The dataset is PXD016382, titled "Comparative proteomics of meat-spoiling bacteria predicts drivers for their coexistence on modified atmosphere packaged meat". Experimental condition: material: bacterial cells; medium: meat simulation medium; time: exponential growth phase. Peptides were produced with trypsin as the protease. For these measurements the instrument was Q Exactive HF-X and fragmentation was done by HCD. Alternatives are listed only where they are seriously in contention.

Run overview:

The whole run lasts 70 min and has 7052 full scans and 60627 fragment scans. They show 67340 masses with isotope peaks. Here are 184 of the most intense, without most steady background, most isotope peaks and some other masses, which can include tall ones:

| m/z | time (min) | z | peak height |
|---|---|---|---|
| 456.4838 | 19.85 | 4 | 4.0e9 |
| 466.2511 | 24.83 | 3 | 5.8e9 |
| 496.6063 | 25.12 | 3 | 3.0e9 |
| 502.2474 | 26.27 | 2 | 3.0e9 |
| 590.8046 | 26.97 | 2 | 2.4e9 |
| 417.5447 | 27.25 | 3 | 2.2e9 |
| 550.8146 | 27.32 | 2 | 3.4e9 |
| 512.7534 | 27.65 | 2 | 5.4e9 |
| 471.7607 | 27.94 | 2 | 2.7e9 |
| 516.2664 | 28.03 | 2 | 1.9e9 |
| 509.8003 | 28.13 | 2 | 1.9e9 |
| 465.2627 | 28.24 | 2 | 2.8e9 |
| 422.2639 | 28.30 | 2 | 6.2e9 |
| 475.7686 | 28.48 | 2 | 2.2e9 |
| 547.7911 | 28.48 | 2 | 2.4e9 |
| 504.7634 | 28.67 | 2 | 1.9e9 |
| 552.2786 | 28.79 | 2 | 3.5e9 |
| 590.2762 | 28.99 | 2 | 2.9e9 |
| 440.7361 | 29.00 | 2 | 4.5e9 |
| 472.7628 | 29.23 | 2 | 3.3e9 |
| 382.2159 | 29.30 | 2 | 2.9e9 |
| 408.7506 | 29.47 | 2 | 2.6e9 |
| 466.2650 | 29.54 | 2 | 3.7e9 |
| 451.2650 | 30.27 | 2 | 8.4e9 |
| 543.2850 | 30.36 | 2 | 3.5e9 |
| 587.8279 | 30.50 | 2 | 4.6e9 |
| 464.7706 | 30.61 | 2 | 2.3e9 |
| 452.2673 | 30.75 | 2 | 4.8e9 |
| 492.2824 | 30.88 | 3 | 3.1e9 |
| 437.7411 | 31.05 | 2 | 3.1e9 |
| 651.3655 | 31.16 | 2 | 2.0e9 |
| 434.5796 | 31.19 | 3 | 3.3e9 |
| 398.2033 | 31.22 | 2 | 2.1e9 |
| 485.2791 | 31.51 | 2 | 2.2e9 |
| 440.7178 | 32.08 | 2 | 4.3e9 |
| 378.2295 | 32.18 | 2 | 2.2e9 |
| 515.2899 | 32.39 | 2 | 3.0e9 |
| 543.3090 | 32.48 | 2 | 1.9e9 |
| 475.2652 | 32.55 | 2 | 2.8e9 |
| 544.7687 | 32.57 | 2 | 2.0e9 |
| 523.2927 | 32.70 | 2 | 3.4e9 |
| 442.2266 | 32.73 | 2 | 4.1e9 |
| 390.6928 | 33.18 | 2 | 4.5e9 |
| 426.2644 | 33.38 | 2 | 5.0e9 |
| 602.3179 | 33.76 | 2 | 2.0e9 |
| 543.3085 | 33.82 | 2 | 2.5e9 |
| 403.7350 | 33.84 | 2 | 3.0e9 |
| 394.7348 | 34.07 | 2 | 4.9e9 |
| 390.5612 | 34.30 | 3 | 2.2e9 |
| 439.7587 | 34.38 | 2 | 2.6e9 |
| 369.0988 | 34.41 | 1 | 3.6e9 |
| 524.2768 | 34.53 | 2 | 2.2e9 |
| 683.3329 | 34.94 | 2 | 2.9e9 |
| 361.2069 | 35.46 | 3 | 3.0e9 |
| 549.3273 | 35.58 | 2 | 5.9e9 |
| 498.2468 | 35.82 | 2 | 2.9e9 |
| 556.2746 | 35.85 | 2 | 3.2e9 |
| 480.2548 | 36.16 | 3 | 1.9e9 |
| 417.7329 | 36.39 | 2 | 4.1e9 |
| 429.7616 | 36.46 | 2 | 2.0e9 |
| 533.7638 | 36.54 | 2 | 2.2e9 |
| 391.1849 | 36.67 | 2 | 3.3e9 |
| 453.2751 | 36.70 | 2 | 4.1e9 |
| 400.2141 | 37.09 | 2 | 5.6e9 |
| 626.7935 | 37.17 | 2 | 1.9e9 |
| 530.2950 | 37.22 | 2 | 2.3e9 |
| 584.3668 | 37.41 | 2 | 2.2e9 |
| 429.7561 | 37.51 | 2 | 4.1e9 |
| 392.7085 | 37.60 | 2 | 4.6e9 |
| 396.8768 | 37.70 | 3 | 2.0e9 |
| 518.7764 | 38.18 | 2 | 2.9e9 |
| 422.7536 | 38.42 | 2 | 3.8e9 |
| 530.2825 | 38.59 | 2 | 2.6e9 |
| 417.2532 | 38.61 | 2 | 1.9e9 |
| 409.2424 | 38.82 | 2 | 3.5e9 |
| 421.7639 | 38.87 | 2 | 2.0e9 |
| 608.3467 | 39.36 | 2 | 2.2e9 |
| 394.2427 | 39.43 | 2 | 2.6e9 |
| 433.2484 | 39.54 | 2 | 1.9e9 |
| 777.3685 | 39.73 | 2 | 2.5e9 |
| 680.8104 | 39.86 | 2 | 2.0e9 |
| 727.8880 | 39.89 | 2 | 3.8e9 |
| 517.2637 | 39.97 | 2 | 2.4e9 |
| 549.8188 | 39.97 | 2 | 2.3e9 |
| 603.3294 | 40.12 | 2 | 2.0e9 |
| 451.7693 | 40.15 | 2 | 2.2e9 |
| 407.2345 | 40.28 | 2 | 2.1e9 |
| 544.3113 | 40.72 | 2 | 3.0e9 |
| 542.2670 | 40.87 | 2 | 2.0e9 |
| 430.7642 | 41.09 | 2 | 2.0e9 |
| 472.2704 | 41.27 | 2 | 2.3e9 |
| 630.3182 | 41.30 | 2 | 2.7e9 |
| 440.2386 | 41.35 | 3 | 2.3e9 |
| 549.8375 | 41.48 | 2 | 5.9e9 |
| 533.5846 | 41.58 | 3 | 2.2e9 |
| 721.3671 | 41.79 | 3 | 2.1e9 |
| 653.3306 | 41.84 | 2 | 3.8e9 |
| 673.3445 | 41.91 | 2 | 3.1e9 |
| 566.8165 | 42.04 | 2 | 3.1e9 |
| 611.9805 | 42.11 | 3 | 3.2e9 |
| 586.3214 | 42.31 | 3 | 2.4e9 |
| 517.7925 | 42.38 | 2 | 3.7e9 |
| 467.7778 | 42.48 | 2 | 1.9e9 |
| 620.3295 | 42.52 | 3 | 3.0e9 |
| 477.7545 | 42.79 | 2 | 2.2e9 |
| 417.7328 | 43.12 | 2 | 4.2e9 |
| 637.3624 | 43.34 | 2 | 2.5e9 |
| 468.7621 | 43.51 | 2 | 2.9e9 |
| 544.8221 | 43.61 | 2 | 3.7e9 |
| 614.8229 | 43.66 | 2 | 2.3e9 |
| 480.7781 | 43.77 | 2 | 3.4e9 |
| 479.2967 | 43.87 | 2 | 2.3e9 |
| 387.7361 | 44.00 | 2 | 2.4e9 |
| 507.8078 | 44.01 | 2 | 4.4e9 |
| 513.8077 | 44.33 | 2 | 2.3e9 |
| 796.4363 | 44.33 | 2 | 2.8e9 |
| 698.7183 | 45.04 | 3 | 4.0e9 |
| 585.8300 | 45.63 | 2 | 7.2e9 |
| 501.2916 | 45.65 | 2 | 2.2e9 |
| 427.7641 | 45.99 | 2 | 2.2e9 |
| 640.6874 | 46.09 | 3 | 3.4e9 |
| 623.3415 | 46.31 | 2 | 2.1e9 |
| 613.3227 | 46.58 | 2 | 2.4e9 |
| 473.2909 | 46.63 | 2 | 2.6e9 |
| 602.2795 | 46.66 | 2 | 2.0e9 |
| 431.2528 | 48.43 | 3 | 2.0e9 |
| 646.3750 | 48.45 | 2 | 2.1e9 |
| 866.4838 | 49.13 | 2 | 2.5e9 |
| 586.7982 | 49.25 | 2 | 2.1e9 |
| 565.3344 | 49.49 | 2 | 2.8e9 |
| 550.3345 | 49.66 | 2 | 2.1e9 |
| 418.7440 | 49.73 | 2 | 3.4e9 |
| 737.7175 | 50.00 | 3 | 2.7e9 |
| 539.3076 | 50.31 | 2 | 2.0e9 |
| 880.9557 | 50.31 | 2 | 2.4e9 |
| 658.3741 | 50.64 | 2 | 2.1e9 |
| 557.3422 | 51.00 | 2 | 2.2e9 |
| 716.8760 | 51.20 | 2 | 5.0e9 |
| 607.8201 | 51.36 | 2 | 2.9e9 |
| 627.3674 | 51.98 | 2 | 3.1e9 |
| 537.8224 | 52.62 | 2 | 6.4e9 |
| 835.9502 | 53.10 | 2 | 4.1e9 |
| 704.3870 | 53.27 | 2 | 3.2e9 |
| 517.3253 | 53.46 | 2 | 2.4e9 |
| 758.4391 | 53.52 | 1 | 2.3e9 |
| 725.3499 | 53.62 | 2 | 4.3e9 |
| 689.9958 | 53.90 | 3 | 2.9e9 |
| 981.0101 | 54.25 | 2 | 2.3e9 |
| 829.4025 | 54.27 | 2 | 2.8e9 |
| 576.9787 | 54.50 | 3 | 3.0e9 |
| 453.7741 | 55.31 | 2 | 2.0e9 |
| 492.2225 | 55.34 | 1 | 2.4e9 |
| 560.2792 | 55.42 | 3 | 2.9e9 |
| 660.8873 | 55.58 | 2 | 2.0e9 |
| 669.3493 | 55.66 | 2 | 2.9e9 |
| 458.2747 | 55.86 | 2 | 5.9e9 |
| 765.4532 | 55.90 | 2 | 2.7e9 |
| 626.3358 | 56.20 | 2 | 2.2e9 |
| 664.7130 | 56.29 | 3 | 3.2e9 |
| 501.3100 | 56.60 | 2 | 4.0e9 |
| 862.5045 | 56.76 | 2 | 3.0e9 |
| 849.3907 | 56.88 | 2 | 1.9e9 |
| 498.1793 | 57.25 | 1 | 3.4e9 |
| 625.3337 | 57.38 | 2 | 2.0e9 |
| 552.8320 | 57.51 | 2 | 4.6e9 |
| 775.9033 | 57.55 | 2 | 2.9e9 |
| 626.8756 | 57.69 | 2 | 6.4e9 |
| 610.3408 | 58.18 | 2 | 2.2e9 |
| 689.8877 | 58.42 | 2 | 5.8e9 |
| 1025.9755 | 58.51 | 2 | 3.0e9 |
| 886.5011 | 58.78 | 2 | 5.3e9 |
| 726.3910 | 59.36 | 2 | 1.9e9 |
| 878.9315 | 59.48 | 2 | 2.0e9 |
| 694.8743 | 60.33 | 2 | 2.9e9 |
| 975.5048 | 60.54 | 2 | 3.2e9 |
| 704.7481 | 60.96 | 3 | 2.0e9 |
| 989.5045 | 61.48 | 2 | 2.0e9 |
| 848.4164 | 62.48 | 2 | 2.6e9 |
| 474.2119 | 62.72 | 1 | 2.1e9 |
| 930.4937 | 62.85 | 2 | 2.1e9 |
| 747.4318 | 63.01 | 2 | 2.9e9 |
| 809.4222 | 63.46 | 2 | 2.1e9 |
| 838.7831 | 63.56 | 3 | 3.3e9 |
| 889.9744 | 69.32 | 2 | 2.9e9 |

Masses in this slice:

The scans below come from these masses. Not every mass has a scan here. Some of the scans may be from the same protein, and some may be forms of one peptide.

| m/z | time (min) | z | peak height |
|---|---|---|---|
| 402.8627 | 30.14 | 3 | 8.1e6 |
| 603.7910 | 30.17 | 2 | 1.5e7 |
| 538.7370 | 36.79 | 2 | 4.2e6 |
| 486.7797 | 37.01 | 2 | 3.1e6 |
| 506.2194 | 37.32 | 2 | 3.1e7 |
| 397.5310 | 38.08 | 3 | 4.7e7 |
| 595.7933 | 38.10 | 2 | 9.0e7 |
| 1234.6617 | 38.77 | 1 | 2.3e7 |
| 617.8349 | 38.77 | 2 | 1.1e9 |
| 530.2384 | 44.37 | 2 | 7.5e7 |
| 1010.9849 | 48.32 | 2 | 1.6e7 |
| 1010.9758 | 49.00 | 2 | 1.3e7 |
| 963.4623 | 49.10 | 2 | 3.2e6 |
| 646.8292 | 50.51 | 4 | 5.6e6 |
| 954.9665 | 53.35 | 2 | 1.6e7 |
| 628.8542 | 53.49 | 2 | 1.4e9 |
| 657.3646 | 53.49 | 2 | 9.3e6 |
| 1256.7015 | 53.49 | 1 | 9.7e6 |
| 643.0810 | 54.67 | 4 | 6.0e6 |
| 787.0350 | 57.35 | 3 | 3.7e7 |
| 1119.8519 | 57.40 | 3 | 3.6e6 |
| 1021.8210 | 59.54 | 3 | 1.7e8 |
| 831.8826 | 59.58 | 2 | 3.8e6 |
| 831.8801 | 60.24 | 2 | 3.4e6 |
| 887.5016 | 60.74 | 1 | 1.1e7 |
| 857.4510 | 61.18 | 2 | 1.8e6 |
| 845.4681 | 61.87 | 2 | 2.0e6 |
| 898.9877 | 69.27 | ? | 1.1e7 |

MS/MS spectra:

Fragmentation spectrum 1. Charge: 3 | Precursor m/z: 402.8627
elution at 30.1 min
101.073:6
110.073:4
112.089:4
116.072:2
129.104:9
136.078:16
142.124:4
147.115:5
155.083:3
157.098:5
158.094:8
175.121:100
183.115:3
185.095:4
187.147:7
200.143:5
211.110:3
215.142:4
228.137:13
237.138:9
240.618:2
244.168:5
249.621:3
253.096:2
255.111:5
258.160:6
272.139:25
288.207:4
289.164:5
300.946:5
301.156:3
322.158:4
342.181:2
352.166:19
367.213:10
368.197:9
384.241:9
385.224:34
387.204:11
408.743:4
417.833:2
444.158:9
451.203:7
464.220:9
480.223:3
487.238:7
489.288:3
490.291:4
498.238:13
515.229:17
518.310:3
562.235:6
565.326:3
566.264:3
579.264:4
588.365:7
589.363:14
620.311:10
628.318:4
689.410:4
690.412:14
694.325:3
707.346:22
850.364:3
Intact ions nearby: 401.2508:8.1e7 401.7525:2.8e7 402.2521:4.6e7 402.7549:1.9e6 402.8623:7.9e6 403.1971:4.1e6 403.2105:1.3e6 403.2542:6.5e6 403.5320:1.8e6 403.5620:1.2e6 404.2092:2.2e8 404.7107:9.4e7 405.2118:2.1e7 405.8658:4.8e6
Marked peaks:
175.12	y_1
322.16	y_2
451.20	y_3
579.26	y_4
237.14	b_2
352.17	b_3
515.23	b_4
628.32	b_5
158.09	y_1-NH3
258.16	y_2-CH4SO
387.20	y_3-CH4SO
562.24	y_4-NH3
487.24	a_4
101.07	immonium Q
110.07	immonium H
112.09	immonium R-NH3
136.08	immonium Y
Call: VHDYLQEM[Oxidation]R, probability 99%
Source protein: Alpha-glucosidase (KII88_07555, A0AB35G0W7)

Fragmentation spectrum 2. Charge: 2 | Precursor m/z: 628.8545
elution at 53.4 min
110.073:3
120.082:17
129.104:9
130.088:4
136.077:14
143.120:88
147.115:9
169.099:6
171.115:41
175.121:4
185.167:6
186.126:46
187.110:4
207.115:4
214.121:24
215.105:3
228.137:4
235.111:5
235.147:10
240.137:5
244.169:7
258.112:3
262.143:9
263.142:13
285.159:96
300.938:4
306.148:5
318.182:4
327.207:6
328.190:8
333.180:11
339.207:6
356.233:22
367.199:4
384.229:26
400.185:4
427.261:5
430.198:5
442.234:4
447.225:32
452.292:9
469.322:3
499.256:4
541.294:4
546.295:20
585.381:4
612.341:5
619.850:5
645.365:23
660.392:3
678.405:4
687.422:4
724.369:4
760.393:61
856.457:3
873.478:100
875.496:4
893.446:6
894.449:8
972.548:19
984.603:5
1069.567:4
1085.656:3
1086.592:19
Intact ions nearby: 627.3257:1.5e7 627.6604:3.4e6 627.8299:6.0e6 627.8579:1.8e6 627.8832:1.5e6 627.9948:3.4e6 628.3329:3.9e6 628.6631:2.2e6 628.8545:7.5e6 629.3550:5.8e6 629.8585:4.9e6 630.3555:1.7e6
Marked peaks:
147.12	y_1
262.14	y_2
333.18	y_3
447.23	y_4
546.30	y_5
645.37	y_6
760.39	y_7
873.48	y_8
972.55	y_9
1086.59	y_10
171.12	b_2
285.16	b_3
384.23	b_4
612.34	b_6
129.10	y_1-H2O
130.09	y_1-NH3
430.20	y_4-NH3
856.46	y_8-NH3
1069.57	y_10-NH3
367.20	b_4-NH3
143.12	a_2
356.23	a_4
619.85	precursor-H2O++
186.13	int(NV-CO)
187.11	int(DV-CO)
214.12	int(NV)
215.11	int(DV)
228.14	int(IN)
327.21	int(INV)
328.19	int(VLD)
400.19	int(VNAD)
427.26	int(VLDV)
442.23	int(NVLD)
Call: GINVLDVVNADK, probability 99%
Source protein: Large ribosomal subunit protein uL4 (rplD, A0AB35FZW6)

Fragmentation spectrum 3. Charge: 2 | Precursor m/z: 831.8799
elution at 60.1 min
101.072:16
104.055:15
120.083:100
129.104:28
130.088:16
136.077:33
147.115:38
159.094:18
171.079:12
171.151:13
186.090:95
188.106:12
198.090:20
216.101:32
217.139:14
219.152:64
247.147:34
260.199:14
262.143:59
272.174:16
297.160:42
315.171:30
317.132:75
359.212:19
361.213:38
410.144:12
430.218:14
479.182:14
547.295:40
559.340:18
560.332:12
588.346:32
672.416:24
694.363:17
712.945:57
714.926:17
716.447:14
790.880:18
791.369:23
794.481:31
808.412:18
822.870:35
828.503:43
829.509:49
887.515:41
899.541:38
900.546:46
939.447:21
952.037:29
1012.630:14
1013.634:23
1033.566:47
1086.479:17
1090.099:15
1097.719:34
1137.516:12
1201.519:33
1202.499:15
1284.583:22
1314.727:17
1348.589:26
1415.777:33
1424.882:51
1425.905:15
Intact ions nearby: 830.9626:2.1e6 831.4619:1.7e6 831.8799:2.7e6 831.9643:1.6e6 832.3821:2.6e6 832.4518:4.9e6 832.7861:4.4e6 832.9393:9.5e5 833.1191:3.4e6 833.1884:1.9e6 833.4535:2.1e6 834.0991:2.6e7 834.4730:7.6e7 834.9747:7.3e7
Marked peaks:
147.12	y_1
262.14	y_2
361.21	y_3
547.30	y_4
694.36	y_5
808.41	y_6
939.45	y_7
1086.48	y_8
1201.52	y_9
1348.59	y_10
216.10	b_2
315.17	b_3
129.10	y_1-H2O
130.09	y_1-NH3
1137.52	y_9-CH4SO
1284.58	y_10-CH4SO
198.09	b_2-H2O
297.16	b_3-H2O
101.07	a_1
188.11	a_2
822.87	precursor-H2O++
410.14	int(FDM[Oxidation])
104.06	immonium M
120.08	immonium F
159.09	immonium W
Call: QSVFDM[Oxidation]MNFWVDK, probability 95% / QSVFDMM[Oxidation]NFWVDK, probability 5%
Source protein: Alpha-glucosidase (KII88_07555, A0AB35G0W7)
Probable co-eluting peptide: FVTGDELAGVLSLSPR, charge 2, m/z 830.96; its peaks: b_2 247.15, y_2 272.17, y_6 672.42, y_8 828.50, y_9 899.54, y_10 1012.63

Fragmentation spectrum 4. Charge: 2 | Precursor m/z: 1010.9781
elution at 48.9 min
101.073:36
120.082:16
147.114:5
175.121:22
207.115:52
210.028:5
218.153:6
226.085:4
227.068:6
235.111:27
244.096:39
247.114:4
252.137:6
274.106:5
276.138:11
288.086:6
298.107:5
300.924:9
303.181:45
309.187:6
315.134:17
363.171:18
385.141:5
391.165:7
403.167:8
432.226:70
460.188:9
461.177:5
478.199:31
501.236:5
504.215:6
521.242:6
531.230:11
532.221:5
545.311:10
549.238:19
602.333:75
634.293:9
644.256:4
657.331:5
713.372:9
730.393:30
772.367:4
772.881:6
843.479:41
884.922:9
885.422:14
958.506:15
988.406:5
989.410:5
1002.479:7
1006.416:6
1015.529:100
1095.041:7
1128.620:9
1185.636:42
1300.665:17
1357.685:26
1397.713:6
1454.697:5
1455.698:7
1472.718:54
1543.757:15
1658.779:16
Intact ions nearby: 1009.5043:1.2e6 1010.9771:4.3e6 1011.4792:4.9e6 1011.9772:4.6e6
Marked peaks:
175.12	y_1
303.18	y_2
432.23	y_3
545.31	y_4
602.33	y_5
730.39	y_6
843.48	y_7
958.51	y_8
1015.53	y_9
1128.62	y_10
1185.64	y_11
1300.67	y_12
1357.69	y_13
1472.72	y_14
1543.76	y_15
1658.78	y_16
235.11	b_2
363.17	b_3
478.20	b_4
549.24	b_5
1006.42	b_10
713.37	y_6-NH3
1454.70	y_14-H2O
1455.70	y_14-NH3
884.92	y_17-H2O++
460.19	b_4-H2O
461.18	b_4-NH3
531.23	b_5-H2O
988.41	b_10-H2O
207.12	a_2
521.24	a_5
244.10	int(QD)
276.14	int(FQ)
288.09	int(N[Deamidated]GD)
315.13	int(QDA)
391.17	int(FQD)
101.07	immonium Q
120.08	immonium F
885.42	y_17-H2O++ isotope
989.41	b_10-H2O isotope
Call: SFQDAN[Deamidated]GDGIGDLQGIEQR, probability 99%
Source protein: Alpha-glucosidase (KII88_07555, A0AB35G0W7)

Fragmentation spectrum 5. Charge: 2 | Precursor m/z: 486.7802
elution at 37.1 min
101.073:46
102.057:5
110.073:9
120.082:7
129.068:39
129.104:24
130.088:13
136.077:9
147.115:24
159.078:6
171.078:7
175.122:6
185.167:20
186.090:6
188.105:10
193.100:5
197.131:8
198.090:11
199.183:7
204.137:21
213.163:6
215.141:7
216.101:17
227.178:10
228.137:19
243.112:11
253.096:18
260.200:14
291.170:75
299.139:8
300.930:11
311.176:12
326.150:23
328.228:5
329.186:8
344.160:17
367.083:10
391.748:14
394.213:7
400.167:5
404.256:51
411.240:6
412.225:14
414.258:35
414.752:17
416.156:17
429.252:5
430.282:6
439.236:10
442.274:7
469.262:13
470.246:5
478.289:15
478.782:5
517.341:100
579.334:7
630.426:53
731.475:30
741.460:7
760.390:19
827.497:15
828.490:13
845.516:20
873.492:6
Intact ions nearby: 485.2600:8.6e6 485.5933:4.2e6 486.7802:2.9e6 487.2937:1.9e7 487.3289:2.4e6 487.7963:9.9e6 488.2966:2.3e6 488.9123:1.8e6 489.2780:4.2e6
Marked peaks: none
Call: no reliable match

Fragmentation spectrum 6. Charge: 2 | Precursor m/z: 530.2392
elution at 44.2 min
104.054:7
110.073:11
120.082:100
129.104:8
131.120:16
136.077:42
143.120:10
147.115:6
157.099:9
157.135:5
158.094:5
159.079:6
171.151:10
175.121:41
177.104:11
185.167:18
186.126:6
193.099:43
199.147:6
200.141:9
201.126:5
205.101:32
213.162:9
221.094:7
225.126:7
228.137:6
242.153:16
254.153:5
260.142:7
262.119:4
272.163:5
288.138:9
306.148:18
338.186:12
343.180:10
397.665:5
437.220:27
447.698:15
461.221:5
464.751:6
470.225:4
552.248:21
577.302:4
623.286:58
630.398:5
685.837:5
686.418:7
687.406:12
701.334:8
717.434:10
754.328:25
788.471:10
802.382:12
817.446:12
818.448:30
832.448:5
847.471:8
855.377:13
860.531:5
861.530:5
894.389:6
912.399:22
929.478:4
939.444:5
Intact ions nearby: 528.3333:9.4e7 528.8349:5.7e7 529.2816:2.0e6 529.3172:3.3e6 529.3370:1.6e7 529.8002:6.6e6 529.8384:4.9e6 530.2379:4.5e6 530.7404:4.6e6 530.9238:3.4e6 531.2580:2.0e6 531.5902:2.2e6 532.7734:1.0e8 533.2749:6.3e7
Marked peaks:
175.12	y_1
437.22	y_3
552.25	y_4
623.29	y_5
754.33	y_6
855.38	y_7
912.40	y_8
205.10	b_2
306.15	b_3
158.09	y_1-NH3
894.39	y_8-H2O
447.70	y_8-H2O++
288.14	b_3-H2O
177.10	a_2
104.05	immonium M
120.08	immonium F
Call: FGTMADFDR, probability 99%
Source protein: Alpha-glucosidase (KII88_07555, A0AB35G0W7)
Probable co-eluting peptide: ASIASAIAVTR, charge 2, m/z 530.32; its peaks: b_2 159.08, b_3 272.16, y_6 630.40, y_7 717.43, y_8 788.47

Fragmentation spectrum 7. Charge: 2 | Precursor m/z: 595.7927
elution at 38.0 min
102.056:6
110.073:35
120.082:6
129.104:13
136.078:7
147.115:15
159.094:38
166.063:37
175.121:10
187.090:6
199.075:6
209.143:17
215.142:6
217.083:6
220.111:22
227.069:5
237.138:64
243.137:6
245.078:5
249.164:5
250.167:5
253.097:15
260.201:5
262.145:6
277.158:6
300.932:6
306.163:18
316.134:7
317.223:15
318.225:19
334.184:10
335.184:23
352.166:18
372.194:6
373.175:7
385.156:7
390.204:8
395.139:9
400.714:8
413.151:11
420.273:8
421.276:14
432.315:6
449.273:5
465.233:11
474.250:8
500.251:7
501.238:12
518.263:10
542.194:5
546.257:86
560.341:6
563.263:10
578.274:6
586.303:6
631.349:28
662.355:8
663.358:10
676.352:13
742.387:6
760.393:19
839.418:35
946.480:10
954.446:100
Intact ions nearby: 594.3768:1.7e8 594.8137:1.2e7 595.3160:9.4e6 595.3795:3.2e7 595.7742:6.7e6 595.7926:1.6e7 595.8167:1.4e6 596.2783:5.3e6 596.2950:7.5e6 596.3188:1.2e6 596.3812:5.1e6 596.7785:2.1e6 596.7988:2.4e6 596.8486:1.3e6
Against scan 1, the neutral mass is about 16.00 Da lighter. Recurring here: scan 1's b_2, b_3 and y_1. Shifted by that mass: scan 1's y_2 to 306.16, y_4 to 563.26.
Marked peaks:
175.12	y_1
306.16	y_2
563.26	y_4
676.35	y_5
839.42	y_6
954.45	y_7
546.26	y_8++
237.14	b_2
352.17	b_3
209.14	a_2
249.16	int(YL-CO)
253.10	int(HD)
277.16	int(YL)
102.06	immonium E
110.07	immonium H
136.08	immonium Y
Call: VHDYLQEMR, probability 99%
Source protein: Alpha-glucosidase (KII88_07555, A0AB35G0W7)

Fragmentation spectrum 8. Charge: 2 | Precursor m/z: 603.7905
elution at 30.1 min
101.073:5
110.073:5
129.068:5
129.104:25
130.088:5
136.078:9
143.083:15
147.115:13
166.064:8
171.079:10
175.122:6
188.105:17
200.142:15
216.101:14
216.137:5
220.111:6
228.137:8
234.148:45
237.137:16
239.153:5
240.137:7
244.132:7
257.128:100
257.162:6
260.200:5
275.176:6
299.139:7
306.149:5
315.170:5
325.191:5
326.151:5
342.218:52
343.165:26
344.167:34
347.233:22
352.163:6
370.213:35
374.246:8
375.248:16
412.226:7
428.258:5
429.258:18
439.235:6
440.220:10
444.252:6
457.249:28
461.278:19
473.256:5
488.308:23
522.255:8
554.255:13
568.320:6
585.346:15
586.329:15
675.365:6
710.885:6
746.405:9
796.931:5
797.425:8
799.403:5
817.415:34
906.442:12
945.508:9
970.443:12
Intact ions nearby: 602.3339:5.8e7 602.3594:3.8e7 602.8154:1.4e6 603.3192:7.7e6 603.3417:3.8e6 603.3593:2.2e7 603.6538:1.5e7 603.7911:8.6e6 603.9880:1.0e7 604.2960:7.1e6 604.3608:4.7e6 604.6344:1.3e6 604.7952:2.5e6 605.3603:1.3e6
The same neutral mass as scan 1, in a different charge state and at about the same time. Shared peaks include scan 1's b_2, b_3 and y_1.
Marked peaks:
175.12	y_1
970.44	y_7
554.26	y_8++
237.14	b_2
352.16	b_3
906.44	y_7-CH4SO
522.26	y_8-CH4SO++
101.07	immonium Q
110.07	immonium H
136.08	immonium Y
Call: VHDYLQEM[Oxidation]R, probability 90%
Source protein: Alpha-glucosidase (KII88_07555, A0AB35G0W7)

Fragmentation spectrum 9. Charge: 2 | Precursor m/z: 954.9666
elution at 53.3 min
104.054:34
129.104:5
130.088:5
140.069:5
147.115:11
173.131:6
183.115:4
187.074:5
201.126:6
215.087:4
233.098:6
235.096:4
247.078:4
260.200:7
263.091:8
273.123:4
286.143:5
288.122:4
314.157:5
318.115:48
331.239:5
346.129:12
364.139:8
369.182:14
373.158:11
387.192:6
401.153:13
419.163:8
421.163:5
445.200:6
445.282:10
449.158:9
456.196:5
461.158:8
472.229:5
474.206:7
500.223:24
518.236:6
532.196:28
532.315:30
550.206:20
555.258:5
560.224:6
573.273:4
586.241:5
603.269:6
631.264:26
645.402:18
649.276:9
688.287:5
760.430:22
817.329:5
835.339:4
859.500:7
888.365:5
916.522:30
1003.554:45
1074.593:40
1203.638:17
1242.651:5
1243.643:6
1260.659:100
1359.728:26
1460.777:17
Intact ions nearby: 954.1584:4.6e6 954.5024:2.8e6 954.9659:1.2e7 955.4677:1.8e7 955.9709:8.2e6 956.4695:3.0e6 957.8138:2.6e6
Marked peaks:
147.12	y_1
260.20	y_2
331.24	y_3
445.28	y_4
532.32	y_5
645.40	y_6
760.43	y_7
859.50	y_8
916.52	y_9
1003.55	y_10
1074.59	y_11
1203.64	y_12
1260.66	y_13
1359.73	y_14
1460.78	y_15
187.07	b_2
318.12	b_3
449.16	b_4
550.21	b_5
649.28	b_6
835.34	b_8
129.10	y_1-H2O
130.09	y_1-NH3
1242.65	y_13-H2O
1243.64	y_13-NH3
532.20	b_5-H2O
631.26	b_6-H2O
688.29	b_7-H2O
817.33	b_8-H2O
888.37	b_9-H2O
421.16	a_4
173.13	int(TV-CO)
183.12	int(TV-H2O)
201.13	int(TV)
215.09	int(MT-H2O)
233.10	int(MT)
235.10	int(MM-CO)
247.08	int(DM)
263.09	int(MM)
273.12	int(SNA)
286.14	int(VGE)
288.12	int(EAS)
346.13	int(MMT-H2O)
364.14	int(MMT)
387.19	int(TVGE)
104.05	immonium M
Call: ADMMTVGEASGVDISNAIK, probability 99%
Source protein: Alpha-glucosidase (KII88_07555, A0AB35G0W7)

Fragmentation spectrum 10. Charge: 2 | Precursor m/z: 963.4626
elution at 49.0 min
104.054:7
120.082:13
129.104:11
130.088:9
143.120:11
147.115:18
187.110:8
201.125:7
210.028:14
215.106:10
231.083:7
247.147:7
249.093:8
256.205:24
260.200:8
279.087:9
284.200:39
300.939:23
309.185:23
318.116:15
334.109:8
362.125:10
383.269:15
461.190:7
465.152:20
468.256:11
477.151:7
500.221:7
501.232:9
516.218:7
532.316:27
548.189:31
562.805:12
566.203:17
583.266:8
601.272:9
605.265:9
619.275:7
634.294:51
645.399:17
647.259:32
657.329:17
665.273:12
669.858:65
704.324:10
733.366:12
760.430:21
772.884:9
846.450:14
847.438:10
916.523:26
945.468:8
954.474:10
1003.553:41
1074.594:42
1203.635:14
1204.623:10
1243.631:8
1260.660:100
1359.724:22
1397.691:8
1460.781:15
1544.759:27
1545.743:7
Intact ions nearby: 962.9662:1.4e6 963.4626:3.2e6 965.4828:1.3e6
Marked peaks:
147.12	y_1
260.20	y_2
532.32	y_5
645.40	y_6
760.43	y_7
916.52	y_9
1003.55	y_10
1074.59	y_11
1203.64	y_12
1260.66	y_13
1359.72	y_14
1460.78	y_15
318.12	b_3
465.15	b_4
566.20	b_5
665.27	b_6
129.10	y_1-H2O
130.09	y_1-NH3
1243.63	y_13-NH3
548.19	b_5-H2O
601.27	b_6-CH4SO
647.26	b_6-H2O
187.11	int(VD-CO)
201.13	int(TV)
215.11	int(VD)
231.08	int(M[Oxidation]T-H2O)
249.09	int(M[Oxidation]T)
279.09	int(MM[Oxidation])
104.05	immonium M
Call: ADMM[Oxidation]TVGEASGVDISNAIK via the M+1 peak, probability 85% / ADM[Oxidation]MTVGEASGVDISNAIK via the M+1 peak, probability 15%
Source protein: Alpha-glucosidase (KII88_07555, A0AB35G0W7)

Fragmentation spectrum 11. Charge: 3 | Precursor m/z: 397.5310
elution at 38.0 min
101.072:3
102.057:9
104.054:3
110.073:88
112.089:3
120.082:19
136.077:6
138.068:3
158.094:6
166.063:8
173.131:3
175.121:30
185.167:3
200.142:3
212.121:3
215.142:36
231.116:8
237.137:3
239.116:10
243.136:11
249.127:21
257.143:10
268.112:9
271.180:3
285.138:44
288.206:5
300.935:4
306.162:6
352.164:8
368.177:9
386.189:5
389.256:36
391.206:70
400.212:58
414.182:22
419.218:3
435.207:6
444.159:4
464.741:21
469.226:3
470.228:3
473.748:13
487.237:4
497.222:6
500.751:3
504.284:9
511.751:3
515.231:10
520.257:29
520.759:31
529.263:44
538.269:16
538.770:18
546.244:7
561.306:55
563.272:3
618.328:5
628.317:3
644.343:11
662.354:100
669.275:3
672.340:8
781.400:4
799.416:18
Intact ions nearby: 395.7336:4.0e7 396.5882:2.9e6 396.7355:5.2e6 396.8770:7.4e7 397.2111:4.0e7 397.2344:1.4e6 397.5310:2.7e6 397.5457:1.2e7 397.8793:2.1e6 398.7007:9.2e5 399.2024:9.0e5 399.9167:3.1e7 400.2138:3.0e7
The same neutral mass as scan 7, at another charge and at about the same time. The peaks in common include scan 7's b_2, b_3, y_1, y_2 and y_4.
Marked peaks:
175.12	y_1
306.16	y_2
435.21	y_3
563.27	y_4
237.14	b_2
352.16	b_3
515.23	b_4
628.32	b_5
158.09	y_1-NH3
546.24	y_4-NH3
497.22	b_4-H2O
487.24	a_4
101.07	immonium Q
102.06	immonium E
104.05	immonium M
110.07	immonium H
112.09	immonium R-NH3
136.08	immonium Y
Call: VHDYLQEMR, probability 99%
Source protein: Alpha-glucosidase (KII88_07555, A0AB35G0W7)
Probable co-eluting peptide: IEFHTGDTLR, charge 3, m/z 396.88; its peaks: b_2 243.14, y_2 288.21, y_3 389.26, y_4 504.28, y_5 561.31, y_6 662.35, y_7 799.42

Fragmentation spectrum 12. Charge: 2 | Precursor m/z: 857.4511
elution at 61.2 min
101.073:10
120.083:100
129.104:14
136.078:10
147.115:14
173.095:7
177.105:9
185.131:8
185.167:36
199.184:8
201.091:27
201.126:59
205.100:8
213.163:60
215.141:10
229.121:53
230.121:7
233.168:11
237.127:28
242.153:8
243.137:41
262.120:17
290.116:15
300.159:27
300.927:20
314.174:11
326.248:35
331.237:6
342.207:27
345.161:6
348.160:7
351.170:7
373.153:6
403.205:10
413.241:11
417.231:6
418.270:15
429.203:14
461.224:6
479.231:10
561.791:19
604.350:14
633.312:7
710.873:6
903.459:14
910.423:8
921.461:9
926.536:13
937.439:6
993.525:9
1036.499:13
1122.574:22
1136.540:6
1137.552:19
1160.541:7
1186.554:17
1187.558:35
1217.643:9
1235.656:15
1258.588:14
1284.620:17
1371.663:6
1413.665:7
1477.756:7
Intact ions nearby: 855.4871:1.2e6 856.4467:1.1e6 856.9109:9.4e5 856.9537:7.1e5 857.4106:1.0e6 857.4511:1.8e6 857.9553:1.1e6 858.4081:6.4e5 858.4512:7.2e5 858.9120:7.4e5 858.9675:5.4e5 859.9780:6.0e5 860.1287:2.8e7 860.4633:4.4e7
Marked peaks:
237.13	y_2
351.17	y_4
479.23	y_5
213.16	b_2
326.25	b_3
993.53	b_9
1122.57	b_10
1235.66	b_11
1477.76	b_14
1217.64	b_11-H2O
185.17	a_2
262.12	int(GGF)
101.07	immonium Q
120.08	immonium F
Call: LVIVQSSIEEIQGGFA plus an aluminium ion in place of three protons (+23.958 Da), site not determined, probability 40%
Source protein: Large ribosomal subunit protein uL4 (rplD, A0AB35FZW6), if the peptide is right

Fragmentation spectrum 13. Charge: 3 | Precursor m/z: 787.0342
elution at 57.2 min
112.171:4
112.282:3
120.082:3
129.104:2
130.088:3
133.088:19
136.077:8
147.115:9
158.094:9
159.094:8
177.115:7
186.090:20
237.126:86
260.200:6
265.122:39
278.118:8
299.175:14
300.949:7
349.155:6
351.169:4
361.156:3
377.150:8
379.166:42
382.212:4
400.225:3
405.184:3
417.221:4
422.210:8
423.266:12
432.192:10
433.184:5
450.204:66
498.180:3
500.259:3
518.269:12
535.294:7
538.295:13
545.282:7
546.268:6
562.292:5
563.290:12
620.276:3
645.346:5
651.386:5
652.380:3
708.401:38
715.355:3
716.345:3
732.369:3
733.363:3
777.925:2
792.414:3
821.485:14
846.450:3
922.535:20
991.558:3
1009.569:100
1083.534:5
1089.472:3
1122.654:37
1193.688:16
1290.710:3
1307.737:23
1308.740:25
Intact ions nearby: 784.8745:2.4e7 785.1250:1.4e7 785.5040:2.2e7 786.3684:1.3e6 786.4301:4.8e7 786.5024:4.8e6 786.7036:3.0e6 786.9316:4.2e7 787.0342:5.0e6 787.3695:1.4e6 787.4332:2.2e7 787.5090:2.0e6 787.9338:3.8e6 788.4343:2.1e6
Marked peaks:
147.12	y_1
645.35	y_6
792.41	y_7
1083.53	y_10
1089.47	b_10
129.10	y_1-H2O
130.09	y_1-NH3
120.08	immonium F
159.09	immonium W
Call: DPVEGHEPNNWGSFFSGPAWK via the M+1 peak, probability 55%
Source protein: Alpha-glucosidase (KII88_07555, A0AB35G0W7), if the peptide is right

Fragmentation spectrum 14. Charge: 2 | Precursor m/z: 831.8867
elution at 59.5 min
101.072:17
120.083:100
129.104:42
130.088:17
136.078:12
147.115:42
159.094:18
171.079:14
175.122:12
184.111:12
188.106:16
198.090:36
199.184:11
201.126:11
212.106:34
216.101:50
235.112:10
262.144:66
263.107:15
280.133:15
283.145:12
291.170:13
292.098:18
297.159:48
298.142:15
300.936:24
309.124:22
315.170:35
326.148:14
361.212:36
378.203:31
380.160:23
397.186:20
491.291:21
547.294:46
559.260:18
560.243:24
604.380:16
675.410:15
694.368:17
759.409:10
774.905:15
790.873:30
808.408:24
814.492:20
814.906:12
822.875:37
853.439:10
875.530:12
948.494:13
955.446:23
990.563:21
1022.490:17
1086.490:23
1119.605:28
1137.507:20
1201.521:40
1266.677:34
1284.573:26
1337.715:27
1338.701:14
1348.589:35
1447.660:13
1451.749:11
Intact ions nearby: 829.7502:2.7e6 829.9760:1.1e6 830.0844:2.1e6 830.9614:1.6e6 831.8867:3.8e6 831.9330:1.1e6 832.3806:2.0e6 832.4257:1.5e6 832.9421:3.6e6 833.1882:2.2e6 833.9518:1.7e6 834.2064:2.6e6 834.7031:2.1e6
Same precursor as scan 3. A modification may sit on another residue here, which would move the fragments between the two sites. The peaks in common include that scan's y_2, y_3, y_4, y_5, y_6, y_8, y_9 and y_10.
Marked peaks:
147.12	y_1
262.14	y_2
361.21	y_3
547.29	y_4
694.37	y_5
808.41	y_6
955.45	y_7
1086.49	y_8
1201.52	y_9
1348.59	y_10
1447.66	y_11
216.10	b_2
315.17	b_3
129.10	y_1-H2O
130.09	y_1-NH3
1022.49	y_8-CH4SO
198.09	b_2-H2O
297.16	b_3-H2O
298.14	b_3-NH3
559.26	b_5-H2O
560.24	b_5-NH3
101.07	a_1
188.11	a_2
822.88	precursor-H2O++
235.11	int(FD-CO)
263.11	int(FD)
120.08	immonium F
159.09	immonium W
Call: QSVFDMM[Oxidation]NFWVDK, probability 90%
Source protein: Alpha-glucosidase (KII88_07555, A0AB35G0W7)

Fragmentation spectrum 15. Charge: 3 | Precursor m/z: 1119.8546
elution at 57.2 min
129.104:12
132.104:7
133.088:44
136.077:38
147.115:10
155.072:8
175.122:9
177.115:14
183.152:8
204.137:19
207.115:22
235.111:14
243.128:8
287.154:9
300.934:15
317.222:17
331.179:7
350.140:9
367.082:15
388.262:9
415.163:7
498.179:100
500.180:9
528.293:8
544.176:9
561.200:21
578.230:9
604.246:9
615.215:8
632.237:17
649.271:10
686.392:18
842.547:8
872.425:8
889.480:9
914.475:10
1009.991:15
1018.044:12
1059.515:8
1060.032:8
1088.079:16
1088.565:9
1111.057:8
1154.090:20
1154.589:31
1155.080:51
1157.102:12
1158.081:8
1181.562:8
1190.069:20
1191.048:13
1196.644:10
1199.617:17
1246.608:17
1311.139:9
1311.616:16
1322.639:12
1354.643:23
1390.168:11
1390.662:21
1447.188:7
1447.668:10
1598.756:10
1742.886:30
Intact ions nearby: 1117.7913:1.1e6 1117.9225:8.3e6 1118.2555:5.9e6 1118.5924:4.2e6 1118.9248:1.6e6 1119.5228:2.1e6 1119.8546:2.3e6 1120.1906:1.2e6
Marked peaks:
147.12	y_1
204.14	y_2
317.22	y_3
388.26	y_4
686.39	y_7
914.48	y_9
1199.62	y_12
872.43	y_16++
1009.99	y_18++
1059.52	y_19++
1190.07	y_21++
1246.61	y_22++
1311.14	y_23++
1354.64	y_24++
1390.17	y_25++
1447.19	y_26++
235.11	b_2
350.14	b_3
578.23	b_5
649.27	b_6
129.10	y_1-H2O
1181.56	y_21-NH3++
1322.64	y_24-CH4SO++
561.20	b_5-NH3
632.24	b_6-NH3
207.12	a_2
415.16	int(ADNN)
136.08	immonium Y
1390.66	y_25++ isotope
Call: YADNNASELNM[Oxidation]VFQFEHMGLDNNPNSALGK via the M+1 peak, probability 98%
Source protein: Alpha-glucosidase (KII88_07555, A0AB35G0W7)

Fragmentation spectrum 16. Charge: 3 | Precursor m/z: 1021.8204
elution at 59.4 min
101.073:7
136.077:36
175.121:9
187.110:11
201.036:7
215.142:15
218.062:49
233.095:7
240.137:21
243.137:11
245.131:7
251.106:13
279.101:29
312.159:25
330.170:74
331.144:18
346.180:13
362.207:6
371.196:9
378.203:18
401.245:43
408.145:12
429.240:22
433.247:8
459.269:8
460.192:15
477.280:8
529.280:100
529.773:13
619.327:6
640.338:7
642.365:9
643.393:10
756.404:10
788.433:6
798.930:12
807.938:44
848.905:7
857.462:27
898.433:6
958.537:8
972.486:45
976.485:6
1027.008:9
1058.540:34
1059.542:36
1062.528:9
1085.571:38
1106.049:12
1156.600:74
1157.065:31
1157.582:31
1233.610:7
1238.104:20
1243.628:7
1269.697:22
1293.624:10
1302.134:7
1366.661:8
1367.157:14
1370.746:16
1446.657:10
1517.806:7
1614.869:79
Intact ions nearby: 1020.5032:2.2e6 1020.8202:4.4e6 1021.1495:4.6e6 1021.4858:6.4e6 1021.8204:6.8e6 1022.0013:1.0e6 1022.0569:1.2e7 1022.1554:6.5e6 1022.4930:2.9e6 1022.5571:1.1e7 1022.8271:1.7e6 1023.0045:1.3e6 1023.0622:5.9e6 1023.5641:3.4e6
Marked peaks:
362.21	y_3
433.25	y_4
619.33	y_5
1058.54	y_9
529.77	y_9++
1243.63	y_11
279.10	b_2
408.15	b_3
251.11	a_2
101.07	immonium Q
136.08	immonium Y
1059.54	y_9 isotope
Call: YDESTGQYYLHLFAEGQPDLNWANTK via the M+3 peak, probability 75% / YDESTGQ[Deamidated]YYLHLFAEGQPDLNWANTK via the M+2 peak, probability 10%
Source protein: Alpha-glucosidase (KII88_07555, A0AB35G0W7)

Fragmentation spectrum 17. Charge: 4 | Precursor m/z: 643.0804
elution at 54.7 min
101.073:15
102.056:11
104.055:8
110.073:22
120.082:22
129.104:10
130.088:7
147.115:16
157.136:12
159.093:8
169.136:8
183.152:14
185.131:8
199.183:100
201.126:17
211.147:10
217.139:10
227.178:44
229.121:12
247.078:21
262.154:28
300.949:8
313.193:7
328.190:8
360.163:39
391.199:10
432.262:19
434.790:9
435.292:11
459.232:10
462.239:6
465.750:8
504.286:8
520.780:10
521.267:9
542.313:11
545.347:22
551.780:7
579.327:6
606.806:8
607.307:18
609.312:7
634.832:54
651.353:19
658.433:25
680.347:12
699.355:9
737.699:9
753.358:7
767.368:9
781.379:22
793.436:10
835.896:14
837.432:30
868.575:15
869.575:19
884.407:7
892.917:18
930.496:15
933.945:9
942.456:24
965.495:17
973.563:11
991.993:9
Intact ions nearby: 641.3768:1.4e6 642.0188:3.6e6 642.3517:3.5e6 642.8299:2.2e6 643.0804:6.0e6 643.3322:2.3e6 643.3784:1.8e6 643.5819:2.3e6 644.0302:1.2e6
Marked peaks:
262.15	y_2
391.20	y_3
504.29	y_4
651.35	y_5
837.43	y_6
965.50	y_7
551.78	y_8++
767.37	y_12++
835.90	y_13++
892.92	y_14++
942.46	y_15++
991.99	y_16++
699.36	y_17+++
737.70	y_18+++
781.38	y_19+++
227.18	b_2
606.81	y_9-H2O++
884.41	y_14-NH3++
933.95	y_15-NH3++
199.18	a_2
201.13	int(DL-CO)
229.12	int(DL)
247.08	int(MD)
313.19	int(VVN)
328.19	int(DLV)
360.16	int(LMD)
459.23	int(MDLV)
101.07	immonium Q
102.06	immonium E
104.06	immonium M
110.07	immonium H
120.08	immonium F
159.09	immonium W
607.31	y_9-H2O++ isotope
Call: ILMDLVVNHTSDQHQWFIESR via the M+1 peak, probability 99%
Source protein: Alpha-glucosidase (KII88_07555, A0AB35G0W7)

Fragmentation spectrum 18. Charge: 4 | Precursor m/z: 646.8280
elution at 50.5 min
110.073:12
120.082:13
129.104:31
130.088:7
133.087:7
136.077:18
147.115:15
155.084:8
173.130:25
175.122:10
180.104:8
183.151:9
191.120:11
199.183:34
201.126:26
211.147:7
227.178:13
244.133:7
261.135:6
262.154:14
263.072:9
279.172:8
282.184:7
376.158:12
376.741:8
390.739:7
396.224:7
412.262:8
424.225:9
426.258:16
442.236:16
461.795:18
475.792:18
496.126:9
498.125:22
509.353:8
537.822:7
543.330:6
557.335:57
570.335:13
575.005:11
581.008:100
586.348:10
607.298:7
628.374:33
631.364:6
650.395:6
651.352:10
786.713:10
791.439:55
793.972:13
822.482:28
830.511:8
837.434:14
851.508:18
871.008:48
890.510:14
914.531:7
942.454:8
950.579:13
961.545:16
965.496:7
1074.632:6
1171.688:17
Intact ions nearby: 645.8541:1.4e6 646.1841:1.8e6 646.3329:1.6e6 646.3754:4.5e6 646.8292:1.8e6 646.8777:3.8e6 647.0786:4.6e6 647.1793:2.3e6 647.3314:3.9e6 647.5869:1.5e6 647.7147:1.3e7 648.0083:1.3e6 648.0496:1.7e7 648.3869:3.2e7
Marked peaks:
175.12	y_1
262.15	y_2
651.35	y_5
837.43	y_6
965.50	y_7
942.45	y_15++
786.71	y_19+++
227.18	b_2
244.13	y_4-NH3++
607.30	y_9-NH3++
199.18	a_2
110.07	immonium H
120.08	immonium F
Call: ILM[Oxidation]DLVVNHTSDQHQWFIESR, probability 90%
Source protein: Alpha-glucosidase (KII88_07555, A0AB35G0W7)

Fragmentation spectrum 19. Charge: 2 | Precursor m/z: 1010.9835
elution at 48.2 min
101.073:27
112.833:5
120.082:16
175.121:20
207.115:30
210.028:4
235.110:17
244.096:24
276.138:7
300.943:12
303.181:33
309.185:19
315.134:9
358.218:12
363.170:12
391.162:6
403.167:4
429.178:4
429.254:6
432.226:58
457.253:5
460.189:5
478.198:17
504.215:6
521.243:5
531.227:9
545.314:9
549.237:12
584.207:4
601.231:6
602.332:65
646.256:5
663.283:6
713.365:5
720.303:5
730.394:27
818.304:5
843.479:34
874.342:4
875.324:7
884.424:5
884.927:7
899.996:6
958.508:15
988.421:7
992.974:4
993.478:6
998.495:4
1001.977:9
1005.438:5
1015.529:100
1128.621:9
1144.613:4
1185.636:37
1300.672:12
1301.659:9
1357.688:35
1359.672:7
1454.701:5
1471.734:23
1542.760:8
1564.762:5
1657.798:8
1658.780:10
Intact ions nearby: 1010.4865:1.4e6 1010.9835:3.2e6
Marked peaks:
175.12	y_1
303.18	y_2
432.23	y_3
545.31	y_4
602.33	y_5
730.39	y_6
843.48	y_7
958.51	y_8
1015.53	y_9
1128.62	y_10
1185.64	y_11
1300.67	y_12
1357.69	y_13
1471.73	y_14
1542.76	y_15
1657.80	y_16
235.11	b_2
363.17	b_3
478.20	b_4
549.24	b_5
663.28	b_6
720.30	b_7
1005.44	b_10
713.37	y_6-NH3
998.50	y_9-NH3
1454.70	y_14-NH3
884.42	y_17-H2O++
884.93	y_17-NH3++
460.19	b_4-H2O
531.23	b_5-H2O
646.26	b_6-NH3
818.30	b_8-NH3
874.34	b_9-H2O
875.32	b_9-NH3
988.42	b_10-NH3
207.12	a_2
521.24	a_5
1001.98	precursor-NH3++
244.10	int(QD)
276.14	int(FQ)
315.13	int(QDA)
429.18	int(QDAN)
101.07	immonium Q
120.08	immonium F
Call: SFQDANGDGIGDLQGIEQR via the M+1 peak, probability 99%
Source protein: Alpha-glucosidase (KII88_07555, A0AB35G0W7)

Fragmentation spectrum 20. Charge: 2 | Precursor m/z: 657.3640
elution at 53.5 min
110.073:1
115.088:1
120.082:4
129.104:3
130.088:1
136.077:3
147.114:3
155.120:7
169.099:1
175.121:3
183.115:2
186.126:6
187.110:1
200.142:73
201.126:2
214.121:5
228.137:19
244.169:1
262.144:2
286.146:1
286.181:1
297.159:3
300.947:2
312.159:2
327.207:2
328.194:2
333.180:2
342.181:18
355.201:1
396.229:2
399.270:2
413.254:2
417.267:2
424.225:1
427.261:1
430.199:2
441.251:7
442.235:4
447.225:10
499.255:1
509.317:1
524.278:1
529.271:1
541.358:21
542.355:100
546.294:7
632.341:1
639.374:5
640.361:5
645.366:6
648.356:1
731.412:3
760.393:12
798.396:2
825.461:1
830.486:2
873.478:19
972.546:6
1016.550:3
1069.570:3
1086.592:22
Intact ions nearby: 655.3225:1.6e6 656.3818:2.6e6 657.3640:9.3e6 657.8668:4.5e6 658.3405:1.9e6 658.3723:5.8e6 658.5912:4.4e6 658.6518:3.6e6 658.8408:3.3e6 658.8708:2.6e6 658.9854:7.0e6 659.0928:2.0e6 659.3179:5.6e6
Against scan 2, the neutral mass is about 57.02 Da heavier. The peaks in common include scan 2's y_3, y_4, y_5, y_6, y_7, y_8, y_9 and y_10. Shifted by that mass: that scan's b_2 to 228.14, b_3 to 342.18, b_4 to 441.25.
Marked peaks:
147.11	y_1
262.14	y_2
333.18	y_3
447.23	y_4
546.29	y_5
645.37	y_6
760.39	y_7
873.48	y_8
972.55	y_9
1086.59	y_10
228.14	b_2
342.18	b_3
441.25	b_4
129.10	y_1-H2O
130.09	y_1-NH3
430.20	y_4-NH3
529.27	y_5-NH3
1069.57	y_10-NH3
424.23	b_4-NH3
200.14	a_2
413.25	a_4
648.36	precursor-H2O++
186.13	int(NV-CO)
214.12	int(NV)
327.21	int(INV)
427.26	int(VLDV)
442.24	int(NVLD)
Call: [Carbamidomethyl]-GINVLDVVNADK, probability 65%
Source protein: Large ribosomal subunit protein uL4 (rplD, A0AB35FZW6), if the peptide is right

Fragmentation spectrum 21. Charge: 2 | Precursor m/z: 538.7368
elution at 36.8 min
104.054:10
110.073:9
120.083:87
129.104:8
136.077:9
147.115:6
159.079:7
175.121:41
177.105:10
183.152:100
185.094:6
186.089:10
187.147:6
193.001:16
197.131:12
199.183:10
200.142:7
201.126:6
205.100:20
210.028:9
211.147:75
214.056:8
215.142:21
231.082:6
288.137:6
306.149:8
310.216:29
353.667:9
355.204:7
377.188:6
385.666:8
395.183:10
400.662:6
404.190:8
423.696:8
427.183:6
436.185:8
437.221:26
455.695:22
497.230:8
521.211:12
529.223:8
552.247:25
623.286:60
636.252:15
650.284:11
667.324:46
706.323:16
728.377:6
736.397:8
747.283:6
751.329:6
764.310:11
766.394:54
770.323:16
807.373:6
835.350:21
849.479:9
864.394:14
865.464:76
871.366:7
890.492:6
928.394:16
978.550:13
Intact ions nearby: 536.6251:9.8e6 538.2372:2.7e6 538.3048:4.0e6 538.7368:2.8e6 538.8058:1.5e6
Marked peaks:
175.12	y_1
437.22	y_3
552.25	y_4
623.29	y_5
770.32	y_6
385.67	y_6++
871.37	y_7
436.19	y_7++
928.39	y_8
205.10	b_2
306.15	b_3
706.32	y_6-CH4SO
353.67	y_6-CH4SO++
807.37	y_7-CH4SO
404.19	y_7-CH4SO++
427.18	y_7-H2O++
864.39	y_8-CH4SO
455.70	y_8-H2O++
288.14	b_3-H2O
177.11	a_2
104.05	immonium M
120.08	immonium F
Call: FGTM[Oxidation]ADFDR via the M+1 peak, probability 99%
Source protein: Alpha-glucosidase (KII88_07555, A0AB35G0W7)

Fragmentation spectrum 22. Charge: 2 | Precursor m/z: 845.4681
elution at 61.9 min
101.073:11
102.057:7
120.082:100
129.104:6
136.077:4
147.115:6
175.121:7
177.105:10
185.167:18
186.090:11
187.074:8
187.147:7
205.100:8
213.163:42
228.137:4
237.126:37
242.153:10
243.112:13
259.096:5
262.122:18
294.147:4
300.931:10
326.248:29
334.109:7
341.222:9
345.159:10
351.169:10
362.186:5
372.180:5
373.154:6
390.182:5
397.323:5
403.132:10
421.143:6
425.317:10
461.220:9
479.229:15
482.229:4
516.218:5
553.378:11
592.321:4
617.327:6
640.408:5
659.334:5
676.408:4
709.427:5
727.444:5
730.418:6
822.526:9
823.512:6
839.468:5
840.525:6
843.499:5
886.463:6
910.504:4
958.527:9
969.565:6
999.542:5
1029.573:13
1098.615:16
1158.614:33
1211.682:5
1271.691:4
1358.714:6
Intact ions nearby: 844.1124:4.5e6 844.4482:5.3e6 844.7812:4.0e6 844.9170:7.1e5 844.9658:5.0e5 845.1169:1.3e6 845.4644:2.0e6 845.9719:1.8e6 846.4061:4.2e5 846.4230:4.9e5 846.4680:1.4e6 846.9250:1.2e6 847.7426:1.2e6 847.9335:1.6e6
Marked peaks:
237.13	y_2
294.15	y_3
351.17	y_4
479.23	y_5
592.32	y_6
213.16	b_2
326.25	b_3
425.32	b_4
553.38	b_5
640.41	b_6
727.44	b_7
840.53	b_8
969.57	b_9
1098.62	b_10
1211.68	b_11
709.43	b_7-H2O
822.53	b_8-H2O
823.51	b_8-NH3
185.17	a_2
397.32	a_4
177.11	int(GF-CO)
186.09	int(QG)
205.10	int(GF)
228.14	int(VQ)
242.15	int(IQ)
243.11	int(QGG)
259.10	int(EE)
262.12	int(GGF)
341.22	int(IVQ)
372.18	int(IEE)
390.18	int(QGGF)
101.07	immonium Q
102.06	immonium E
120.08	immonium F
Call: LVIVQSSIEEIQGGFA, probability 99%
Source protein: Large ribosomal subunit protein uL4 (rplD, A0AB35FZW6)

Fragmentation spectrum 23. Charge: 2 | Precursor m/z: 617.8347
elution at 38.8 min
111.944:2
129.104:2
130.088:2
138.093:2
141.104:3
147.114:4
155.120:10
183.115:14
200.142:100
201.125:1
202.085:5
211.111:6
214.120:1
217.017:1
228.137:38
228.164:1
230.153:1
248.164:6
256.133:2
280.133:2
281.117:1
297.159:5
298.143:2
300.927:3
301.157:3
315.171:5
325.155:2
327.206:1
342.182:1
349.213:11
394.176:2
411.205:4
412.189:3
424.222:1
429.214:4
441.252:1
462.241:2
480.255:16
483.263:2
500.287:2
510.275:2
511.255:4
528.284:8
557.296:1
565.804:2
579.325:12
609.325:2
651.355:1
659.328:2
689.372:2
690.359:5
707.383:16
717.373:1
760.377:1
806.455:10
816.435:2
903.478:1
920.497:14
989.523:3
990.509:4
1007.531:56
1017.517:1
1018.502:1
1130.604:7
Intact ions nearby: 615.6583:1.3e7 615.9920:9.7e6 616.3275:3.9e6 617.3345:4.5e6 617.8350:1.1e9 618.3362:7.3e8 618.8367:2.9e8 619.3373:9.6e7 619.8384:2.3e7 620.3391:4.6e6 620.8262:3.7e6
Marked peaks:
147.11	y_1
248.16	y_2
349.21	y_3
480.26	y_4
579.33	y_5
707.38	y_6
806.46	y_7
920.50	y_8
1007.53	y_9
228.14	b_2
315.17	b_3
429.21	b_4
528.28	b_5
129.10	y_1-H2O
130.09	y_1-NH3
230.15	y_2-H2O
462.24	y_4-H2O
689.37	y_6-H2O
690.36	y_6-NH3
903.48	y_8-NH3
989.52	y_9-H2O
990.51	y_9-NH3
211.11	b_2-NH3
297.16	b_3-H2O
298.14	b_3-NH3
411.21	b_4-H2O
412.19	b_4-NH3
510.28	b_5-H2O
511.26	b_5-NH3
200.14	a_2
500.29	a_5
609.33	precursor-NH3++
183.12	int(LS-H2O)
201.13	int(LS)
202.09	int(SN)
214.12	int(NV)
301.16	int(SNV)
327.21	int(VQV)
342.18	int(NVQ)
441.25	int(NVQV)
Call: NLSNVQVMTTK, probability 99%
Source protein: Large ribosomal subunit protein uL4 (rplD, A0AB35FZW6)

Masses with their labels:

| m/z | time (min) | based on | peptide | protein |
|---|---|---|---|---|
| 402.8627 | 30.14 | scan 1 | VHDYLQEM[Oxidation]R | Alpha-glucosidase (A0AB35G0W7) |
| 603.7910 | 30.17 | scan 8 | VHDYLQEM[Oxidation]R | Alpha-glucosidase (A0AB35G0W7) |
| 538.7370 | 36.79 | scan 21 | FGTM[Oxidation]ADFDR via the M+1 peak | Alpha-glucosidase (A0AB35G0W7) |
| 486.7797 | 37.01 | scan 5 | no label | - |
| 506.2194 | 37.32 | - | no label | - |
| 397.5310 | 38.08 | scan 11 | VHDYLQEMR | Alpha-glucosidase (A0AB35G0W7) |
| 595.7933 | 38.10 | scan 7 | VHDYLQEMR | Alpha-glucosidase (A0AB35G0W7) |
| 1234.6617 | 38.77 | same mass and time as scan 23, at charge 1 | NLSNVQVMTTK | rplD |
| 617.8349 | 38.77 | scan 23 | NLSNVQVMTTK | rplD |
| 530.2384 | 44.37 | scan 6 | FGTMADFDR | Alpha-glucosidase (A0AB35G0W7) |
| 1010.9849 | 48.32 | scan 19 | SFQDANGDGIGDLQGIEQR via the M+1 peak | Alpha-glucosidase (A0AB35G0W7) |
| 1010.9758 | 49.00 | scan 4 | SFQDAN[Deamidated]GDGIGDLQGIEQR | Alpha-glucosidase (A0AB35G0W7) |
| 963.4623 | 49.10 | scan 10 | ADMM[Oxidation]TVGEASGVDISNAIK via the M+1 peak (site uncertain) | Alpha-glucosidase (A0AB35G0W7) |
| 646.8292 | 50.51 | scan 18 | ILM[Oxidation]DLVVNHTSDQHQWFIESR | Alpha-glucosidase (A0AB35G0W7) |
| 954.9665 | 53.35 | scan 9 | ADMMTVGEASGVDISNAIK | Alpha-glucosidase (A0AB35G0W7) |
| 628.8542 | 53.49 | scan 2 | GINVLDVVNADK | rplD |
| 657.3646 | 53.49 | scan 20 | [Carbamidomethyl]-GINVLDVVNADK (uncertain) | rplD, if the peptide is right |
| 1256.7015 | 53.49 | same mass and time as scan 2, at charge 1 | GINVLDVVNADK | rplD |
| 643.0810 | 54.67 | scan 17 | ILMDLVVNHTSDQHQWFIESR via the M+1 peak | Alpha-glucosidase (A0AB35G0W7) |
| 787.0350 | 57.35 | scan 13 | DPVEGHEPNNWGSFFSGPAWK via the M+1 peak (uncertain) | Alpha-glucosidase (A0AB35G0W7), if the peptide is right |
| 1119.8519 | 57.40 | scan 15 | YADNNASELNM[Oxidation]VFQFEHMGLDNNPNSALGK via the M+1 peak | Alpha-glucosidase (A0AB35G0W7) |
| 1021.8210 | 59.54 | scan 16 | YDESTGQYYLHLFAEGQPDLNWANTK via the M+3 peak (uncertain) | Alpha-glucosidase (A0AB35G0W7) |
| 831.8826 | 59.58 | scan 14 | QSVFDMM[Oxidation]NFWVDK | Alpha-glucosidase (A0AB35G0W7) |
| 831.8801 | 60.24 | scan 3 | QSVFDM[Oxidation]MNFWVDK (site uncertain) | Alpha-glucosidase (A0AB35G0W7) |
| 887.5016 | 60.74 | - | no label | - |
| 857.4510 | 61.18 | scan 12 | LVIVQSSIEEIQGGFA and an aluminium ion in place of three protons (+23.958 Da), position not fixed by the fragments (only a guess) | rplD, if the peptide is right |
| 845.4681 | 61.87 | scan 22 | LVIVQSSIEEIQGGFA | rplD |
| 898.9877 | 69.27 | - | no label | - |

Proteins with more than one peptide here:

- Scans 1, 3, 4, 6, 7, 8, 9, 10, 11, 14, 15, 16, 17, 18, 19 and 21: 8 peptides of Alpha-glucosidase (KII88_07555, A0AB35G0W7). These scans cover residues 20-38, 77-85, 97-117, 153-178, 181-193, 236-244 and 251-299 of its 558 residues. Scan 13 may belong here too.
- Scans 2, 22 and 23: 3 peptides of Large ribosomal subunit protein uL4 (rplD, A0AB35FZW6). These scans cover residues 169-207 of its 207 residues. Scans 12 and 20 may belong here too.